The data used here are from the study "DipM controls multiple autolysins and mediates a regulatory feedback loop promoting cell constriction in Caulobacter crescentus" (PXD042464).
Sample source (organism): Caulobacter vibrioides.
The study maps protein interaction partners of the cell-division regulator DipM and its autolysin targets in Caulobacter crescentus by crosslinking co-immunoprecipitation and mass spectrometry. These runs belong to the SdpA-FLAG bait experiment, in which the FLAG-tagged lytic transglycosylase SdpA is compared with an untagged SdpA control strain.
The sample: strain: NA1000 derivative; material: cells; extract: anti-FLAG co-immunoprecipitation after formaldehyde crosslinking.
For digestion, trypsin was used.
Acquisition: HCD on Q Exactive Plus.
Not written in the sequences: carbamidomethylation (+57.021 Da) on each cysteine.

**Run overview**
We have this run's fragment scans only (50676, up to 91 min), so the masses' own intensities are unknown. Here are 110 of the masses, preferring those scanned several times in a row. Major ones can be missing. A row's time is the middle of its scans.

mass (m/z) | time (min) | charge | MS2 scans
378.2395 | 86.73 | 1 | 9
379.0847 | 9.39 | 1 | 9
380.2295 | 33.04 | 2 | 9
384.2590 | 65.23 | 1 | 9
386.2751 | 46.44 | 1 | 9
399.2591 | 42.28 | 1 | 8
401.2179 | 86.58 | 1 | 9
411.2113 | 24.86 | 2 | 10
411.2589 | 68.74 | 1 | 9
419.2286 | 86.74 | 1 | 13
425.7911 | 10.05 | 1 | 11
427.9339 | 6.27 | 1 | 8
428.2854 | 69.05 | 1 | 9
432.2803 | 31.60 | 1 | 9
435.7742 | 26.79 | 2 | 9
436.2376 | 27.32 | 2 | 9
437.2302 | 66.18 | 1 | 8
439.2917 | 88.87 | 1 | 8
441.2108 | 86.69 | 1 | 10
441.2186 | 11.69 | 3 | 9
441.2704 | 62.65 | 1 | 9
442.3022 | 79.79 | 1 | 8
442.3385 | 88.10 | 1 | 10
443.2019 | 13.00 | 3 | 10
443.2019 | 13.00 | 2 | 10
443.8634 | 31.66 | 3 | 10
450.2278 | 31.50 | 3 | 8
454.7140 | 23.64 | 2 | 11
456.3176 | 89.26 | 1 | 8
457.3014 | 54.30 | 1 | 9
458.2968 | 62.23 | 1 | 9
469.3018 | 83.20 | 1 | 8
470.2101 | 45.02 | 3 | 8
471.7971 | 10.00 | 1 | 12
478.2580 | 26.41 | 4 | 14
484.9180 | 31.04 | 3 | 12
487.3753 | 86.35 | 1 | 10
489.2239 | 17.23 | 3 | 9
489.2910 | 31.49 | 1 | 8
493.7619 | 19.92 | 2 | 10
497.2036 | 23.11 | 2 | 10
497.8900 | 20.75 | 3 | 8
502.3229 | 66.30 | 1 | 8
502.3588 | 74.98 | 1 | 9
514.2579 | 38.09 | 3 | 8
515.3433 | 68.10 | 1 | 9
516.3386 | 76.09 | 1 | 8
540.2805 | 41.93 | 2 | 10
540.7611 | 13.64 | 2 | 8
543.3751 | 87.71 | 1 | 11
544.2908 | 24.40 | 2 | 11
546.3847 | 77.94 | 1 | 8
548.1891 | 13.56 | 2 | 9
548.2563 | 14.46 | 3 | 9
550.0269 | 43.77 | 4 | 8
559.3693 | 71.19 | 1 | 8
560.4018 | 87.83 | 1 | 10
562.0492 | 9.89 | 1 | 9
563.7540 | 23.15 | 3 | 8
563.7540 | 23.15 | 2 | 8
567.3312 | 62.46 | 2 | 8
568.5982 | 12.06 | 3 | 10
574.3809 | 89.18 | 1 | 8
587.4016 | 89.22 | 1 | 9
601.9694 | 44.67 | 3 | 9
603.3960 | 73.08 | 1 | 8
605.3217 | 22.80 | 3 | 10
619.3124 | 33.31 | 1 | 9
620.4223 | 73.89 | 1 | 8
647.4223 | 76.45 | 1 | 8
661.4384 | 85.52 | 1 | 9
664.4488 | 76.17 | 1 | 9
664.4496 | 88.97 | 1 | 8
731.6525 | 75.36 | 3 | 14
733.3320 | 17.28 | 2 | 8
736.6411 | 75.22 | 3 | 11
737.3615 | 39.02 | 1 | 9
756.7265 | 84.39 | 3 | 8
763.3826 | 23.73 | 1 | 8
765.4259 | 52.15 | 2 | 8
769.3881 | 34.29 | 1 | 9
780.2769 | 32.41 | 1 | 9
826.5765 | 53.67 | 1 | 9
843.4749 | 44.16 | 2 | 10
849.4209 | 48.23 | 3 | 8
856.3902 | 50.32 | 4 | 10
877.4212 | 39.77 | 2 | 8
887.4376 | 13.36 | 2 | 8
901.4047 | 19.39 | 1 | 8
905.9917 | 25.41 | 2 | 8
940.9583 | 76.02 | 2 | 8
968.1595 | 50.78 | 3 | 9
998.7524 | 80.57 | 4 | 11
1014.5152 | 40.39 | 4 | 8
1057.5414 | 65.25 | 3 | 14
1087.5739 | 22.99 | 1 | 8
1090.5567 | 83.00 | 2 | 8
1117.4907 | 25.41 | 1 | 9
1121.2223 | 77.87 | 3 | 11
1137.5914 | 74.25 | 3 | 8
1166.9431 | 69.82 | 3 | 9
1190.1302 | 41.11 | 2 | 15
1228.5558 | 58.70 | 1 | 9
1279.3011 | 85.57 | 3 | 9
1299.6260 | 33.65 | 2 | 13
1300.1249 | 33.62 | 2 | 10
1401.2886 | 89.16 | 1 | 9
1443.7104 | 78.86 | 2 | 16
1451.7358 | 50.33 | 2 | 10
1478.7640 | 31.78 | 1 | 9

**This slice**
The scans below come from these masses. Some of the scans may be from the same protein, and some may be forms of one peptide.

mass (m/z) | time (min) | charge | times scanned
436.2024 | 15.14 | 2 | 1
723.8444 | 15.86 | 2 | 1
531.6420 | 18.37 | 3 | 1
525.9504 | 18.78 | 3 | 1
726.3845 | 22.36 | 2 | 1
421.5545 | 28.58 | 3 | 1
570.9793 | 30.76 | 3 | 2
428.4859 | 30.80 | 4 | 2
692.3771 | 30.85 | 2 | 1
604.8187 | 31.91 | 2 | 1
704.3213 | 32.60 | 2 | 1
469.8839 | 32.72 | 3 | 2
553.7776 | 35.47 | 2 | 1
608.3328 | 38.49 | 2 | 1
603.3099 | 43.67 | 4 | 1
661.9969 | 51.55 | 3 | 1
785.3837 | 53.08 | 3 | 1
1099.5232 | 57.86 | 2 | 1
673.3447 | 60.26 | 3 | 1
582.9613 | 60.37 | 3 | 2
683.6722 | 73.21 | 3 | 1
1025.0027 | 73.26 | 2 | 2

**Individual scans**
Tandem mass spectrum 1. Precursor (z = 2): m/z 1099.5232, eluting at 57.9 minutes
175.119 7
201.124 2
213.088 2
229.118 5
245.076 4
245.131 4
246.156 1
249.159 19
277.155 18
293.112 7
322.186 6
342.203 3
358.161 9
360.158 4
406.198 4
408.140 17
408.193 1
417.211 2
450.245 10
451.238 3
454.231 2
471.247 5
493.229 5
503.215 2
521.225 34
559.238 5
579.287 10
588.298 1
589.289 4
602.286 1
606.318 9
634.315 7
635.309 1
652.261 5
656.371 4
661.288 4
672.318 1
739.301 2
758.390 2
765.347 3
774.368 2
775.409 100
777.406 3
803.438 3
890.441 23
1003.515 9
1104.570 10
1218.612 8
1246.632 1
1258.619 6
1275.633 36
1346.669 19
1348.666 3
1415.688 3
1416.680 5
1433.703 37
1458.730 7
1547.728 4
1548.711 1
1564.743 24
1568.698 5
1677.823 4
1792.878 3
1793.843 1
Peaks accounted for: 175.119: y1, 322.186: y2, 450.245: y3, 579.287: y4, 775.409: y6, 890.441: y7, 1003.515: y8, 1104.570: y9, 1218.612: y10, 1275.633: y11, 1346.669: y12, 1433.703: y13, 1564.743: y14, 1677.823: y15, 277.155: b2, 406.198: b3, 521.225: b4, 634.315: b5, 765.347: b6, 758.390: y6-17, 1415.688: y13-18, 1416.680: y13-17, 1547.728: y14-17, 774.368: y14-17(2+), 503.215: b4-18, 249.159: a2, 493.229: a4, 201.124: DI-28 internal, 213.088: DP internal, 229.118: DI internal, 245.076: ED internal, 245.131: IM internal, 293.112: YE internal, 358.161: EDI internal, 360.158: DIM internal, 408.140: YED internal, 454.231: PVEQ internal
Top candidate: LYEDIMSAGNTIDPVEQFR
ID confidence: high

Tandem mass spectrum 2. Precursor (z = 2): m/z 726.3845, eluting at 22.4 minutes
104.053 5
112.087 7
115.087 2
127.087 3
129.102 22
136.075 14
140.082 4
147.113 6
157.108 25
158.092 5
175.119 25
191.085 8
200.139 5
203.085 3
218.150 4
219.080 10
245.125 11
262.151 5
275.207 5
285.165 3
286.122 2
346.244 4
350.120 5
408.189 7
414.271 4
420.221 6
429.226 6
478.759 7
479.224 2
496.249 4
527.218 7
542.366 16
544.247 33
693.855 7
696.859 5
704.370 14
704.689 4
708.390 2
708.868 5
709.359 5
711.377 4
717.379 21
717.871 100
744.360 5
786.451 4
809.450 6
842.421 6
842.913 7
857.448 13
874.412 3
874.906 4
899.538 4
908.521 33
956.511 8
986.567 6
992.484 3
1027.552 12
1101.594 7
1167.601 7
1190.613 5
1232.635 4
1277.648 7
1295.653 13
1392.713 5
Peaks accounted for: 175.119: y1, 262.151: y2, 496.249: y4, 809.450: y7, 908.521: y8, 1167.601: y11, 1295.653: y12, 285.165: b2, 429.226: b4, 544.247: b5, 744.360: b7, 857.448: b8, 956.511: b9, 478.759: b9(2+), 1027.552: b10, 1190.613: b11, 1277.648: b12, 157.108: y1-18, 158.092: y1-17, 245.125: y2-17, 408.189: y3-17, 479.224: y4-17, 527.218: b5-17, 420.221: b8-18(2+), 717.379: precursor-18(2+), 717.871: precursor-17(2+), 112.087: R-17 immonium, 136.075: Y immonium
Top candidate: RQGSDVTLVAYSR
ID confidence: high

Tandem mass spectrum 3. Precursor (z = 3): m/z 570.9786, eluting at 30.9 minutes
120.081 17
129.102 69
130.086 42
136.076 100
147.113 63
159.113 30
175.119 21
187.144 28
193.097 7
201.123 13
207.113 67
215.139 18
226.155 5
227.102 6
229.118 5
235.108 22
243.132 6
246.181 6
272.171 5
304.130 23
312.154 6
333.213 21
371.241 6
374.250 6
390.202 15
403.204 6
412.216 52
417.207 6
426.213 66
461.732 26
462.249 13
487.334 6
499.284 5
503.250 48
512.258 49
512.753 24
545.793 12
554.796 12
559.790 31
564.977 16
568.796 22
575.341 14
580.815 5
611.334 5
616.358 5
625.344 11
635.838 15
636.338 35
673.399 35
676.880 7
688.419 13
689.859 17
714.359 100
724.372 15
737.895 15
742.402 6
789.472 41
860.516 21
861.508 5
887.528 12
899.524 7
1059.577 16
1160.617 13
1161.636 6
Peaks accounted for: 147.113: y1, 246.181: y2, 333.213: y3, 462.249: y4, 575.341: y5, 688.419: y6, 789.472: y7, 860.516: y8, 499.284: y9(2+), 215.139: b2, 371.241: b3, 714.359: b6, 426.213: b7(2+), 461.732: b8(2+), 512.258: b9(2+), 568.796: b10(2+), 625.344: b11(2+), 689.859: b12(2+), 129.102: y1-18, 130.086: y1-17, 417.207: b7-18(2+), 503.250: b9-18(2+), 559.790: b10-18(2+), 724.372: b13-18(2+), 187.144: a2, 564.977: precursor-18(3+), 243.132: LE internal
Top candidate: TIRPMDHATILESVK
ID confidence: high
Likely also present: AYSVQTGDTLGEIAKR (3+), giving 175.119: y1, 235.108: b2, 374.250: y3, 487.334: y4, 673.399: y6, 887.528: y8, 1059.577: y10

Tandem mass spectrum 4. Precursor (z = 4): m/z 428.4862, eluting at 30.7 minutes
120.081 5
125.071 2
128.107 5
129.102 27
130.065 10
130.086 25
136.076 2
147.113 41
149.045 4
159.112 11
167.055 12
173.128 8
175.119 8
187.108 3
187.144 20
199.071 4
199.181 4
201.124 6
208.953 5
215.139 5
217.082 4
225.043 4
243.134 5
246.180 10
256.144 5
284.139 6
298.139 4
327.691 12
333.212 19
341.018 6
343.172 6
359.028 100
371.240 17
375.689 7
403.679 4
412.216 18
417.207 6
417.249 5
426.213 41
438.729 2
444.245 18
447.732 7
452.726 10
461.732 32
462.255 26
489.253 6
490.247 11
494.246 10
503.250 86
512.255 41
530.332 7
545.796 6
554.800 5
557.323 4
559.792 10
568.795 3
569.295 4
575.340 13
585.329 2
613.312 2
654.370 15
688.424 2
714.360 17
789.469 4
Same neutral mass as scan 3, at another charge and at about the same time. Shared peaks include scan 3's b10(2+), y1, y2, y3, y4, y5, y6 and y7.
Peaks accounted for: 147.113: y1, 246.180: y2, 333.212: y3, 462.255: y4, 575.340: y5, 688.424: y6, 789.469: y7, 215.139: b2, 371.240: b3, 714.360: b6, 426.213: b7(2+), 461.732: b8(2+), 512.255: b9(2+), 568.795: b10(2+), 489.253: b13(3+), 129.102: y1-18, 130.086: y1-17, 444.245: y4-18, 613.312: y11-18(2+), 417.207: b7-18(2+), 452.726: b8-18(2+), 503.250: b9-18(2+), 559.792: b10-18(2+), 187.144: a2, 159.112: SV-28 internal, 187.108: SV internal, 199.071: ES-18 internal, 217.082: ES internal, 243.134: LE internal, 569.295: b10(2+) M+1
Top candidate: TIRPMDHATILESVK
ID confidence: high

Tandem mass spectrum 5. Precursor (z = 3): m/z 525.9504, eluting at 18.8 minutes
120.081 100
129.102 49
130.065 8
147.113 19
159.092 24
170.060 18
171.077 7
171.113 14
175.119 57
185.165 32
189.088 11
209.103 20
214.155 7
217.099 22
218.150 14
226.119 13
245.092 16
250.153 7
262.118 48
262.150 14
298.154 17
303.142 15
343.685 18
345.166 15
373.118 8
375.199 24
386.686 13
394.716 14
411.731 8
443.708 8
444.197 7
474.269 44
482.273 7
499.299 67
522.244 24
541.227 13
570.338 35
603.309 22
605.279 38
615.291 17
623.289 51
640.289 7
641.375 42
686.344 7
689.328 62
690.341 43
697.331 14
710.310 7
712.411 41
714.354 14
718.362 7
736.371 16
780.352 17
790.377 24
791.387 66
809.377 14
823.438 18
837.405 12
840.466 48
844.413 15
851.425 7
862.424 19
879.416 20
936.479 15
Peaks accounted for: 175.119: y1, 499.299: y4, 250.153: y4(2+), 570.338: y5, 641.375: y6, 712.411: y7, 840.466: y8, 209.103: b2, 522.244: b6, 623.289: b7, 736.371: b8, 482.273: y4-17, 823.438: y8-17, 605.279: b7-18, 303.142: b7-18(2+), 718.362: b8-18
Top candidate: AHAGGQTIQAAAPLNR
ID confidence: high

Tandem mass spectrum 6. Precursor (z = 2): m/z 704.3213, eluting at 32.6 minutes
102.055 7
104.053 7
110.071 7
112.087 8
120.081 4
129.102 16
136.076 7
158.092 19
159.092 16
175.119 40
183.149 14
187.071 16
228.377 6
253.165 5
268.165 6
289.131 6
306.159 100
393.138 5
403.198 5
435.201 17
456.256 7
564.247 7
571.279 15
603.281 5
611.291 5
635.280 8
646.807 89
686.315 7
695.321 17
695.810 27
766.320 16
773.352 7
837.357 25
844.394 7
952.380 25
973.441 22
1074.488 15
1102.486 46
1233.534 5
Peaks accounted for: 175.119: y1, 306.159: y2, 435.201: y3, 564.247: y4, 635.280: y5, 766.320: y6, 837.357: y7, 952.380: y8, 611.291: y10(2+), 646.807: y11(2+), 187.071: b2, 456.256: b4, 571.279: b5, 773.352: b7, 844.394: b8, 973.441: b9, 1102.486: b10, 1233.534: b11, 158.092: y1-17, 289.131: y2-17, 1074.488: a10, 695.321: precursor-18(2+), 695.810: precursor-17(2+), 102.055: E immonium, 104.053: M immonium, 112.087: R-17 immonium
Top candidate: DALRDAMAEEMR
ID confidence: high

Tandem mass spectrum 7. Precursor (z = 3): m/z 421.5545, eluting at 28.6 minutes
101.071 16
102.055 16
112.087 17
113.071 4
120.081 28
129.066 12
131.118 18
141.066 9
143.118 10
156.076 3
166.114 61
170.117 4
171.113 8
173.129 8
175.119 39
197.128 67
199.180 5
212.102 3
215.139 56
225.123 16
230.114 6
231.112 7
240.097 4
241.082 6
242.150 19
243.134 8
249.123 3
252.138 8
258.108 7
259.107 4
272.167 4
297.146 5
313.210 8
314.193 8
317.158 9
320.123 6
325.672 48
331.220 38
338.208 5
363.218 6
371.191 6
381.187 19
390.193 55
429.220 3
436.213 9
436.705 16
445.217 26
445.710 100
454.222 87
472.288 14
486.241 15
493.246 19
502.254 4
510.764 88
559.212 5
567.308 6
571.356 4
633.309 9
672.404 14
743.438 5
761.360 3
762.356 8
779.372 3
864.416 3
Peaks accounted for: 175.119: y1, 331.220: y2, 166.114: y2(2+), 252.138: y4(2+), 325.672: y5(2+), 779.372: y6, 390.193: y6(2+), 454.222: y7(2+), 510.764: y8(2+), 567.308: y9(2+), 243.134: b2, 313.210: y2-18, 314.193: y2-17, 429.220: y3-17, 486.241: y4-17, 633.309: y5-17, 317.158: y5-17(2+), 762.356: y6-17, 381.187: y6-18(2+), 445.217: y7-18(2+), 445.710: y7-17(2+), 502.254: y8-17(2+), 225.123: b2-18, 338.208: b3-18, 102.055: a1, 215.139: a2, 230.114: QE-28 internal, 240.097: QE-18 internal, 242.150: LQ internal, 258.108: QE internal, 320.123: FGD internal, 371.191: LQE internal, 101.071: Q immonium, 112.087: R-17 immonium, 120.081: F immonium
Top candidate: ELLQEFGDRR
ID confidence: high

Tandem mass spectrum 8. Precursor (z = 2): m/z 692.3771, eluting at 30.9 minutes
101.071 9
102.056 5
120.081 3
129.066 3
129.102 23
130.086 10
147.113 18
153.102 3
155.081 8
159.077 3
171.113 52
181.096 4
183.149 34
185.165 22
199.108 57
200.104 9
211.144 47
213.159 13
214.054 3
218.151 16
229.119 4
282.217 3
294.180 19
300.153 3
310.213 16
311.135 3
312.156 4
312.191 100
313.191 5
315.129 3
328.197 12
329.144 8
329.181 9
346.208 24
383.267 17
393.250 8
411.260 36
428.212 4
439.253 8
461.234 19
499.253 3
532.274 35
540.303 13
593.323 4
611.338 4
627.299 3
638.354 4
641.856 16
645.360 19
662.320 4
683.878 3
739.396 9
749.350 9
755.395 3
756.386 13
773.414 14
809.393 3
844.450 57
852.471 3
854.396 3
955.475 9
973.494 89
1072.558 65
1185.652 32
Peaks accounted for: 147.113: y1, 218.151: y2, 346.208: y3, 461.234: y4, 532.274: y5, 645.360: y6, 773.414: y7, 844.450: y8, 973.494: y9, 1072.558: y10, 1185.652: y11, 593.323: y11(2+), 641.856: y12(2+), 199.108: b2, 312.191: b3, 411.260: b4, 540.303: b5, 611.338: b6, 739.396: b7, 852.471: b8, 129.102: y1-18, 130.086: y1-17, 328.197: y3-18, 329.181: y3-17, 755.395: y7-18, 756.386: y7-17, 955.475: y9-18, 181.096: b2-18, 294.180: b3-18, 393.250: b4-18, 171.113: a2, 383.267: a4, 183.149: PL-28 internal, 185.165: LV-28 internal, 200.104: AQ internal, 211.144: PL internal, 213.159: LV internal, 229.119: VE internal, 300.153: VEA internal, 310.213: PLV internal, 311.135: EAQ-18 internal, 315.129: ADQ internal, 329.144: EAQ internal, 428.212: VEAQ internal, 439.253: PLVE internal, 638.354: PLVEAQ internal, 101.071: Q immonium, 102.056: E immonium
Top candidate: TPLVEAQIADQAK
ID confidence: high

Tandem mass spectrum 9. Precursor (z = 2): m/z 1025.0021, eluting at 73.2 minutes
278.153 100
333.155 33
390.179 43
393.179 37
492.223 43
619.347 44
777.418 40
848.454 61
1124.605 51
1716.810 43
Peaks accounted for: 278.153: y2, 393.179: y3, 619.347: y5, 777.418: y7, 848.454: y8, 1124.605: y10, 333.155: b3, 390.179: b4
Top candidate: FGQGFGTTEYLASALIDMK
ID confidence: fairly high

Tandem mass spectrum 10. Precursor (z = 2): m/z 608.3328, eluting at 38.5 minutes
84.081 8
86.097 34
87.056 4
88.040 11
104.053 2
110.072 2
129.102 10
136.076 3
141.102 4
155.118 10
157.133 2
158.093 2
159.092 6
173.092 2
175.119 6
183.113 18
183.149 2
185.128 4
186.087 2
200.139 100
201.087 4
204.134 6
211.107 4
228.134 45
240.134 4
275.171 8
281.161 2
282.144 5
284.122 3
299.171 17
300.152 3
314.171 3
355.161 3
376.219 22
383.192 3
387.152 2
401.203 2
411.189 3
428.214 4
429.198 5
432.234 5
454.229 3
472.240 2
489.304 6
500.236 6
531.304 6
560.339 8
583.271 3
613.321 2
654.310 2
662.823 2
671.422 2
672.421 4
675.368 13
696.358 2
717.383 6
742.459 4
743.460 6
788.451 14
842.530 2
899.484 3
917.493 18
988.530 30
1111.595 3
Peaks accounted for: 204.134: y2, 275.171: y3, 376.219: y4, 489.304: y5, 560.339: y6, 675.368: y7, 788.451: y8, 917.493: y9, 988.530: y10, 228.134: b2, 299.171: b3, 428.214: b4, 129.102: y1-18, 899.484: y9-18, 211.107: b2-17, 281.161: b3-18, 282.144: b3-17, 411.189: b4-17, 87.056: a1, 200.139: a2, 157.133: LA-28 internal, 173.092: TA internal, 185.128: LA internal, 201.087: AE internal, 314.171: LAE internal, 401.203: DAIT internal, 429.198: AEID internal, 84.081: K-17 immonium, 86.097: L/I immonium, 88.040: D immonium
Top candidate: NLAEIDAITAGK
ID confidence: high

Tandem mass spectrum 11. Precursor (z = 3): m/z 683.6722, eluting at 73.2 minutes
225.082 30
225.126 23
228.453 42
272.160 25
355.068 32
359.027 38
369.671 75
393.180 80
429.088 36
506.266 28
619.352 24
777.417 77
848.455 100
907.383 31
Same neutral mass as scan 9, at another charge and at about the same time. Recurring here: scan 9's y3, y5, y7 and y8.
Peaks accounted for: 393.180: y3, 506.266: y4, 619.352: y5, 777.417: y7, 848.455: y8, 272.160: LAS internal
Top candidate: FGQGFGTTEYLASALIDMK
ID confidence: fairly high

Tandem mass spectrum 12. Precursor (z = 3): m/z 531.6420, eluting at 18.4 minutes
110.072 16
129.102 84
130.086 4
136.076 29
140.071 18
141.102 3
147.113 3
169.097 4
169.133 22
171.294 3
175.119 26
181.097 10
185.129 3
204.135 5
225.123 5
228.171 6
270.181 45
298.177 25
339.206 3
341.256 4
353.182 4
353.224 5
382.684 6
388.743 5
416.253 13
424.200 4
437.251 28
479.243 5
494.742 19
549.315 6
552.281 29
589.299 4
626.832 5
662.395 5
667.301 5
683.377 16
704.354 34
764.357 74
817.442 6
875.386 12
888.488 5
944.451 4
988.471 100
Peaks accounted for: 147.113: y1, 204.135: y2, 479.243: y5, 704.354: y7, 817.442: y8, 888.488: y9, 626.832: y13(2+), 683.377: y14(2+), 228.171: b2, 341.256: b3, 353.224: b7(2+), 388.743: b8(2+), 129.102: y1-18, 130.086: y1-17, 589.299: y6-18, 110.072: H immonium
Top candidate: VKLVGAHALPQTSSGK
ID confidence: high

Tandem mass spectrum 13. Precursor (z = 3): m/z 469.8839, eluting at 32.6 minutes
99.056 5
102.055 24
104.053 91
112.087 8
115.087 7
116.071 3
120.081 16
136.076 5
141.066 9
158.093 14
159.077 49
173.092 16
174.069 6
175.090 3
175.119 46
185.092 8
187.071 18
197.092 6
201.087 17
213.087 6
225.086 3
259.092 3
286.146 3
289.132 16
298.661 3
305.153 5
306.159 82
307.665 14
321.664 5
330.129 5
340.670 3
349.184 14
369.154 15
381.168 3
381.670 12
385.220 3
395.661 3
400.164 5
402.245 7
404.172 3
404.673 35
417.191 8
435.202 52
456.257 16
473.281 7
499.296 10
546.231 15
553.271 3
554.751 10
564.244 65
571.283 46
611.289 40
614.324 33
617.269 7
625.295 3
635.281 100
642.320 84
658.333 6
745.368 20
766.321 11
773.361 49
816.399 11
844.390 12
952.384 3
The same neutral mass as scan 6, in a different charge state and at about the same time. Recurring here: scan 6's y1, y2, y3, y4, y5, y6, y8 and y10(2+).
Peaks accounted for: 175.119: y1, 306.159: y2, 435.202: y3, 564.244: y4, 635.281: y5, 766.321: y6, 952.384: y8, 554.751: y9(2+), 611.289: y10(2+), 187.071: b2, 456.257: b4, 571.283: b5, 286.146: b5(2+), 642.320: b6, 321.664: b6(2+), 773.361: b7, 844.390: b8, 617.269: b11(2+), 158.093: y1-17, 289.132: y2-17, 417.191: y3-18, 546.231: y4-18, 553.271: b5-18, 625.295: b6-17, 159.077: a2, 614.324: a6, 745.368: a7, 816.399: a8, 173.092: AE-28 internal, 201.087: AE internal, 259.092: EE internal, 330.129: AEE internal, 385.220: LRD internal, 102.055: E immonium, 104.053: M immonium, 112.087: R-17 immonium
Top candidate: DALRDAMAEEMR
ID confidence: high

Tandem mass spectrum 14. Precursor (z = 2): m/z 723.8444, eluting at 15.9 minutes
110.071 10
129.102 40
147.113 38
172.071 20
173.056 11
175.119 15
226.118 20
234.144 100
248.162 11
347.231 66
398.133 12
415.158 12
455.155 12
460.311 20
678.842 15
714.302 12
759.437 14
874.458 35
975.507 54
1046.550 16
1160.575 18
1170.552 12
Peaks accounted for: 147.113: y1, 234.144: y2, 347.231: y3, 460.311: y4, 759.437: y7, 874.458: y8, 975.507: y9, 1046.550: y10, 1160.575: y12, 173.056: b2, 129.102: y1-18, 455.155: b6-17, 172.071: NG internal, 415.158: DNNA internal
Top candidate: GDNGGATDNNAIISK
ID confidence: high

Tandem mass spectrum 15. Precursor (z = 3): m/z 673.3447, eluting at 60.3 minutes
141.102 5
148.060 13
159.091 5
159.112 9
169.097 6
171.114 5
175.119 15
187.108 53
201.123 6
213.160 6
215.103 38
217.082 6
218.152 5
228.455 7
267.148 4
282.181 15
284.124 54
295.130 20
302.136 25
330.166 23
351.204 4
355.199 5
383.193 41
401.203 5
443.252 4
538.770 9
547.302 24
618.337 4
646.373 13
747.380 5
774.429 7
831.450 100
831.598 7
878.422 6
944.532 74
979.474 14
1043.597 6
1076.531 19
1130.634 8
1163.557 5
Peaks accounted for: 218.152: y2, 618.337: y6, 747.380: y7, 878.422: y8, 979.474: y9, 1076.531: y10, 538.770: y10(2+), 1163.557: y11, 217.082: b2, 330.166: b3, 443.252: b4, 201.123: y2-17
Top candidate: TDILMPALSPTMEEGTLAK
ID confidence: high
Likely also present: DVSVLGQVMQLR (2+), giving 175.119: y1, 215.103: b2, 302.136: b3, 401.203: b4, 547.302: y4, 646.373: y5, 774.429: y6, 831.450: y7, 944.532: y8, 1043.597: y9, 1130.634: y10

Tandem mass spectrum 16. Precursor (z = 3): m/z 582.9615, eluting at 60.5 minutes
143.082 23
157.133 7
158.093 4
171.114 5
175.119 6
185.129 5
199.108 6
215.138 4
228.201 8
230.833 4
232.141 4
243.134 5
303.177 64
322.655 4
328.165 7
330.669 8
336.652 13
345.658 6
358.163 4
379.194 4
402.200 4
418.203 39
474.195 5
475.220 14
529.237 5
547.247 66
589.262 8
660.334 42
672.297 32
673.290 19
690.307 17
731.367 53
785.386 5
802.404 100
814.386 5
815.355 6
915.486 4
Peaks accounted for: 175.119: y1, 232.141: y2, 303.177: y3, 418.203: y4, 547.247: y5, 660.334: y6, 330.669: y6(2+), 731.367: y7, 802.404: y8, 915.486: y9, 143.082: b2, 158.093: y1-17, 529.237: y5-18, 785.386: y8-17, 815.355: b8-17, 157.133: IA-28 internal, 171.114: PT-28 internal, 185.129: IA internal, 199.108: PT internal, 215.138: TI internal, 243.134: LE internal, 358.163: LED internal, 475.220: PTFE internal, 589.262: PTFEN internal, 690.307: PTFENT internal
Top candidate: AAPTFENTIAALEDAGR
ID confidence: high

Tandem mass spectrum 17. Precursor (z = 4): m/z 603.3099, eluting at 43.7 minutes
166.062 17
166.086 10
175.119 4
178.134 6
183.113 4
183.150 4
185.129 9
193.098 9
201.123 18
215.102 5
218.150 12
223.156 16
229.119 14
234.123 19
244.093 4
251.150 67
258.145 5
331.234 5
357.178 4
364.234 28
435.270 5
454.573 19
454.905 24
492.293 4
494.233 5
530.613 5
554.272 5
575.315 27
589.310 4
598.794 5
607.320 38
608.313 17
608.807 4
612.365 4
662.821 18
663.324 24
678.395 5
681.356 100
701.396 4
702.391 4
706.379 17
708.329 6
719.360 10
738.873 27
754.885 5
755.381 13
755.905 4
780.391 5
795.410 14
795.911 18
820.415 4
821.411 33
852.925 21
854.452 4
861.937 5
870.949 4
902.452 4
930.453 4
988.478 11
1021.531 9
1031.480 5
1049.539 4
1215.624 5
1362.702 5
Peaks accounted for: 218.150: y2, 331.234: y3, 1021.531: y8, 575.315: y9(2+), 681.356: y11(2+), 454.573: y11(3+), 738.873: y12(2+), 795.410: y13(2+), 530.613: y13(3+), 852.925: y14(2+), 902.452: y15(2+), 988.478: y17(2+), 251.150: b2, 364.234: b3, 435.270: b4, 492.293: b5, 607.320: b6, 706.379: b7, 821.411: b8, 755.381: b20(3+), 201.123: y2-17, 223.156: a2, 678.395: a7, 185.129: LA internal, 215.102: DV internal, 229.119: DI internal, 244.093: AGD internal, 357.178: LAGD internal, 454.905: y11(3+) M+1, 795.911: y13(2+) M+1
Top candidate: LHLAGDVDIDPDKFEREELAK
ID confidence: high

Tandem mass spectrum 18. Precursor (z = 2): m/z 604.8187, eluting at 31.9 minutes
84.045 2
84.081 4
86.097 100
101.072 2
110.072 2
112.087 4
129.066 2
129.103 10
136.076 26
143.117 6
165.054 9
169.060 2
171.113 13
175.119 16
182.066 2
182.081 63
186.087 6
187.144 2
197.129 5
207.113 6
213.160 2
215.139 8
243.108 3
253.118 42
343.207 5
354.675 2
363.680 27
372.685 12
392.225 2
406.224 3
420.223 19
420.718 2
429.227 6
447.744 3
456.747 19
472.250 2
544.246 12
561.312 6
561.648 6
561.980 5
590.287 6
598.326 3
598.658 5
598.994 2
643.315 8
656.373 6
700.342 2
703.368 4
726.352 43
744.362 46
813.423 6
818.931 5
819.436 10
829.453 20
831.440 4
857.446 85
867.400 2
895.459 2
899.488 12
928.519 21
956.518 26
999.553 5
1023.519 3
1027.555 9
Compared with scan 2, the neutral mass is about 243.13 Da lighter. Shared peaks include that scan's b5, b7, b8, b9 and b10. Moved by the same mass: scan 2's y4 to 253.118 (y2 here).
Peaks accounted for: 182.081: y1, 253.118: y2, 544.246: b5, 643.315: b6, 744.362: b7, 372.685: b7(2+), 857.446: b8, 956.518: b9, 1027.555: b10, 726.352: b7-18, 363.680: b7-18(2+), 420.223: b8-18(2+), 420.718: b8-17(2+), 829.453: a8, 928.519: a9, 999.553: a10, 143.117: VA-28 internal, 171.113: VA internal, 186.087: QG internal, 187.144: TL-28 internal, 197.129: TL-18 internal, 213.160: LV internal, 215.139: TL internal, 84.045: Q-17 immonium, 86.097: L/I immonium, 101.072: Q immonium, 112.087: R-17 immonium, 136.076: Y immonium
Top candidate: RQGSDVTLVAY
ID confidence: high

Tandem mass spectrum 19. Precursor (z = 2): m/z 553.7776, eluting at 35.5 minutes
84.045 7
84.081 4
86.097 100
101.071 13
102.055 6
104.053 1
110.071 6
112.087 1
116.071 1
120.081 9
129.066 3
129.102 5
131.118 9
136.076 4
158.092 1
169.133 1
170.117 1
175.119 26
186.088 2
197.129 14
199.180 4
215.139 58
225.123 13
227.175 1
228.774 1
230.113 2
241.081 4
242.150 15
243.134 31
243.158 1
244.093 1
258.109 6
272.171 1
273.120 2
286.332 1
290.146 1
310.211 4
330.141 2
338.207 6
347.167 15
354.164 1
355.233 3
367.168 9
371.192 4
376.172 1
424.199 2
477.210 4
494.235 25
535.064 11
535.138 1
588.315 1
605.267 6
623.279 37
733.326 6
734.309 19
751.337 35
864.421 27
Against scan 7, this peptide measures about 156.10 Da lighter. The peaks in common include scan 7's b2 and y1. Moved by the same mass, divided by the ion's charge: that scan's y6 to 623.279 (y5 here), y7(2+) to 376.172 (y6(2+) here).
Peaks accounted for: 175.119: y1, 290.146: y2, 347.167: y3, 494.235: y4, 623.279: y5, 751.337: y6, 376.172: y6(2+), 864.421: y7, 243.134: b2, 158.092: y1-17, 273.120: y2-17, 330.141: y3-17, 477.210: y4-17, 605.267: y5-18, 733.326: y6-18, 734.309: y6-17, 367.168: y6-18(2+), 424.199: y7-17(2+), 225.123: b2-18, 338.207: b3-18, 102.055: a1, 215.139: a2, 199.180: LL-28 internal, 227.175: LL internal, 230.113: QE-28 internal, 242.150: LQ internal, 258.109: QE internal, 355.233: LLQ internal, 371.192: LQE internal, 84.045: E-18 immonium, 86.097: L/I immonium, 101.071: Q immonium, 112.087: R-17 immonium, 120.081: F immonium
Top candidate: ELLQEFGDR
ID confidence: high

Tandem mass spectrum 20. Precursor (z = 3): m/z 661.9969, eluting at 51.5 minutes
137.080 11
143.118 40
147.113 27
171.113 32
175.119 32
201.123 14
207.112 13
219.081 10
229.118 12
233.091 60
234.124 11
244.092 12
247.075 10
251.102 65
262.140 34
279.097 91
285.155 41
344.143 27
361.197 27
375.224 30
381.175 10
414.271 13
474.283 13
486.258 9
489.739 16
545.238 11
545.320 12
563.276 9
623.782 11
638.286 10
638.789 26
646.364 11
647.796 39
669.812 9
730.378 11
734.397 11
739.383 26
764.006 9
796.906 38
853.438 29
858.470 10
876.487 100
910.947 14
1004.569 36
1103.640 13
Peaks accounted for: 147.113: y1, 262.140: y2, 375.224: y3, 876.487: y7, 1004.569: y8, 1103.640: y9, 739.383: y12(2+), 796.906: y13(2+), 853.438: y14(2+), 910.947: y15(2+), 279.097: b2, 486.258: y4-17, 858.470: y7-18, 730.378: y12-18(2+), 251.102: a2, 201.123: DL-28 internal, 219.081: DM-28 internal, 229.118: DL internal, 244.092: NE internal, 247.075: DM internal, 344.143: DLD internal
Top candidate: YDLDMNEVKPYLQLDK
ID confidence: high

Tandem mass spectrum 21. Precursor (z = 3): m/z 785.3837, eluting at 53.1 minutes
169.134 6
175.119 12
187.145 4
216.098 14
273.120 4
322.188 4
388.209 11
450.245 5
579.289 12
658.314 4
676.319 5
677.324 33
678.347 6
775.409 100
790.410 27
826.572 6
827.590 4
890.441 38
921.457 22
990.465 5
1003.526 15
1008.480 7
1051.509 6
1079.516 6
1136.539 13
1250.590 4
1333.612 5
Relative to scan 1, the neutral mass is about 156.10 Da heavier. Recurring here: that scan's y1, y2, y3, y4, y6, y7 and y8. Shifted by that mass: scan 1's b4 to 677.324 (b5 here), b5 to 790.410 (b6 here), b6 to 921.457 (b7 here).
Peaks accounted for: 175.119: y1, 322.188: y2, 450.245: y3, 579.289: y4, 678.347: y5, 775.409: y6, 388.209: y6(2+), 890.441: y7, 1003.526: y8, 677.324: b5, 790.410: b6, 921.457: b7, 1008.480: b8, 1079.516: b9, 1136.539: b10, 1250.590: b11, 676.319: b12(2+), 990.465: b8-18, 1333.612: b12-18, 216.098: NT internal, 273.120: GNT internal
Top candidate: RLYEDIMSAGNTIDPVEQFR
ID confidence: high

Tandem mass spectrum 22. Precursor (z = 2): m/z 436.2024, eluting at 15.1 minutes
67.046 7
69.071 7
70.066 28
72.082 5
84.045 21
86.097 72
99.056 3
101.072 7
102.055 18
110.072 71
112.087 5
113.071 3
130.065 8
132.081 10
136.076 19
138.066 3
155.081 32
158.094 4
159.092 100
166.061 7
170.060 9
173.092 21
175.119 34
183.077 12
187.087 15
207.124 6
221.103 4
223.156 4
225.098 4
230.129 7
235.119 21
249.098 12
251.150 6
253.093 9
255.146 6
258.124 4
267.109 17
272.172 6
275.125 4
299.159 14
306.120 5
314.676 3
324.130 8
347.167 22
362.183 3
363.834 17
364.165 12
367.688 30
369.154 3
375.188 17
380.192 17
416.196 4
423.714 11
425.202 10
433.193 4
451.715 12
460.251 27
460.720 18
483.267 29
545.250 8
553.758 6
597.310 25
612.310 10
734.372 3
Peaks accounted for: 175.119: y1, 173.092: b2, 158.094: y1-17, 155.081: b2-18, 84.045: E-18 immonium, 102.055: E immonium, 112.087: R-17 immonium
Top candidate: TAFETM(ox)R
ID confidence: fairly high
Likely also present: EAWADHHLGDR (3+), giving 347.167: y3, 460.251: y4, 597.310: y5, 734.372: y6

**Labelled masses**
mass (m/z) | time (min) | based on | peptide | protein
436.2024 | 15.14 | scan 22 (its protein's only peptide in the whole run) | TAFETM(ox)R | EF hand domain protein (A0A0H3CBR9) (rests on one peptide)
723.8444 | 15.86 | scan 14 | GDNGGATDNNAIISK | Peptidyl-dipeptidase DCP (A0A0H3CG38)
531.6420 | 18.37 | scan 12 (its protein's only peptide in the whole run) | VKLVGAHALPQTSSGK | CCNA_01223 (rests on one peptide)
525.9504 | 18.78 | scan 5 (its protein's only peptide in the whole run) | AHAGGQTIQAAAPLNR | Alpha-glucosidase (A0A0H3C6E5) (rests on one peptide)
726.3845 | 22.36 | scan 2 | RQGSDVTLVAYSR | Pyruvate dehydrogenase E1 component subunit beta (A0A0H3C950)
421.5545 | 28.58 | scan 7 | ELLQEFGDRR | Pyruvate dehydrogenase E1 component subunit beta (A0A0H3C950)
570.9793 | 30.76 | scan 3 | TIRPMDHATILESVK | Pyruvate dehydrogenase E1 component subunit beta (A0A0H3C950)
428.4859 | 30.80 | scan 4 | TIRPMDHATILESVK | Pyruvate dehydrogenase E1 component subunit beta (A0A0H3C950)
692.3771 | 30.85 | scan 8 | TPLVEAQIADQAK | D-xylose 1-dehydrogenase (A0A0H3CDF4)
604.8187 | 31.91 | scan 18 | RQGSDVTLVAY | Pyruvate dehydrogenase E1 component subunit beta (A0A0H3C950)
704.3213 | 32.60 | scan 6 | DALRDAMAEEMR | Pyruvate dehydrogenase E1 component subunit beta (A0A0H3C950)
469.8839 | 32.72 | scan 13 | DALRDAMAEEMR | Pyruvate dehydrogenase E1 component subunit beta (A0A0H3C950)
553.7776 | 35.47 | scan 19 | ELLQEFGDR | Pyruvate dehydrogenase E1 component subunit beta (A0A0H3C950)
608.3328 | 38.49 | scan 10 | NLAEIDAITAGK | Peptidyl-dipeptidase DCP (A0A0H3CG38)
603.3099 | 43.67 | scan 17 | LHLAGDVDIDPDKFEREELAK | Peptidyl-dipeptidase DCP (A0A0H3CG38)
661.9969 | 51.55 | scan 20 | YDLDMNEVKPYLQLDK | Peptidyl-dipeptidase DCP (A0A0H3CG38)
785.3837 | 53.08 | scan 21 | RLYEDIMSAGNTIDPVEQFR | Peptidyl-dipeptidase DCP (A0A0H3CG38)
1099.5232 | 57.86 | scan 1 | LYEDIMSAGNTIDPVEQFR | Peptidyl-dipeptidase DCP (A0A0H3CG38)
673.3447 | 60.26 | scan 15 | TDILMPALSPTMEEGTLAK | Pyruvate dehydrogenase E1 component subunit beta (A0A0H3C950)
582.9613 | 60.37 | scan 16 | AAPTFENTIAALEDAGR | Peptidyl-dipeptidase DCP (A0A0H3CG38)
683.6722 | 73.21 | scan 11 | FGQGFGTTEYLASALIDMK | Peptidyl-dipeptidase DCP (A0A0H3CG38)
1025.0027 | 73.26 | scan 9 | FGQGFGTTEYLASALIDMK | Peptidyl-dipeptidase DCP (A0A0H3CG38)

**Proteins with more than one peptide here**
- Scans 1, 9, 10, 11, 14, 16, 17, 20 and 21: 8 peptides of Peptidyl-dipeptidase DCP (CCNA_03816, A0A0H3CG38). These scans cover residues 65-93, 274-288, 373-388, 565-604 and 665-684 of its 708 residues.
- Scans 2, 3, 4, 6, 7, 13, 15, 18 and 19: 7 peptides of Pyruvate dehydrogenase E1 component subunit beta (CCNA_01800, A0A0H3C950). These scans cover residues 2-20, 132-143, 167-176, 324-336 and 362-376 of its 450 residues.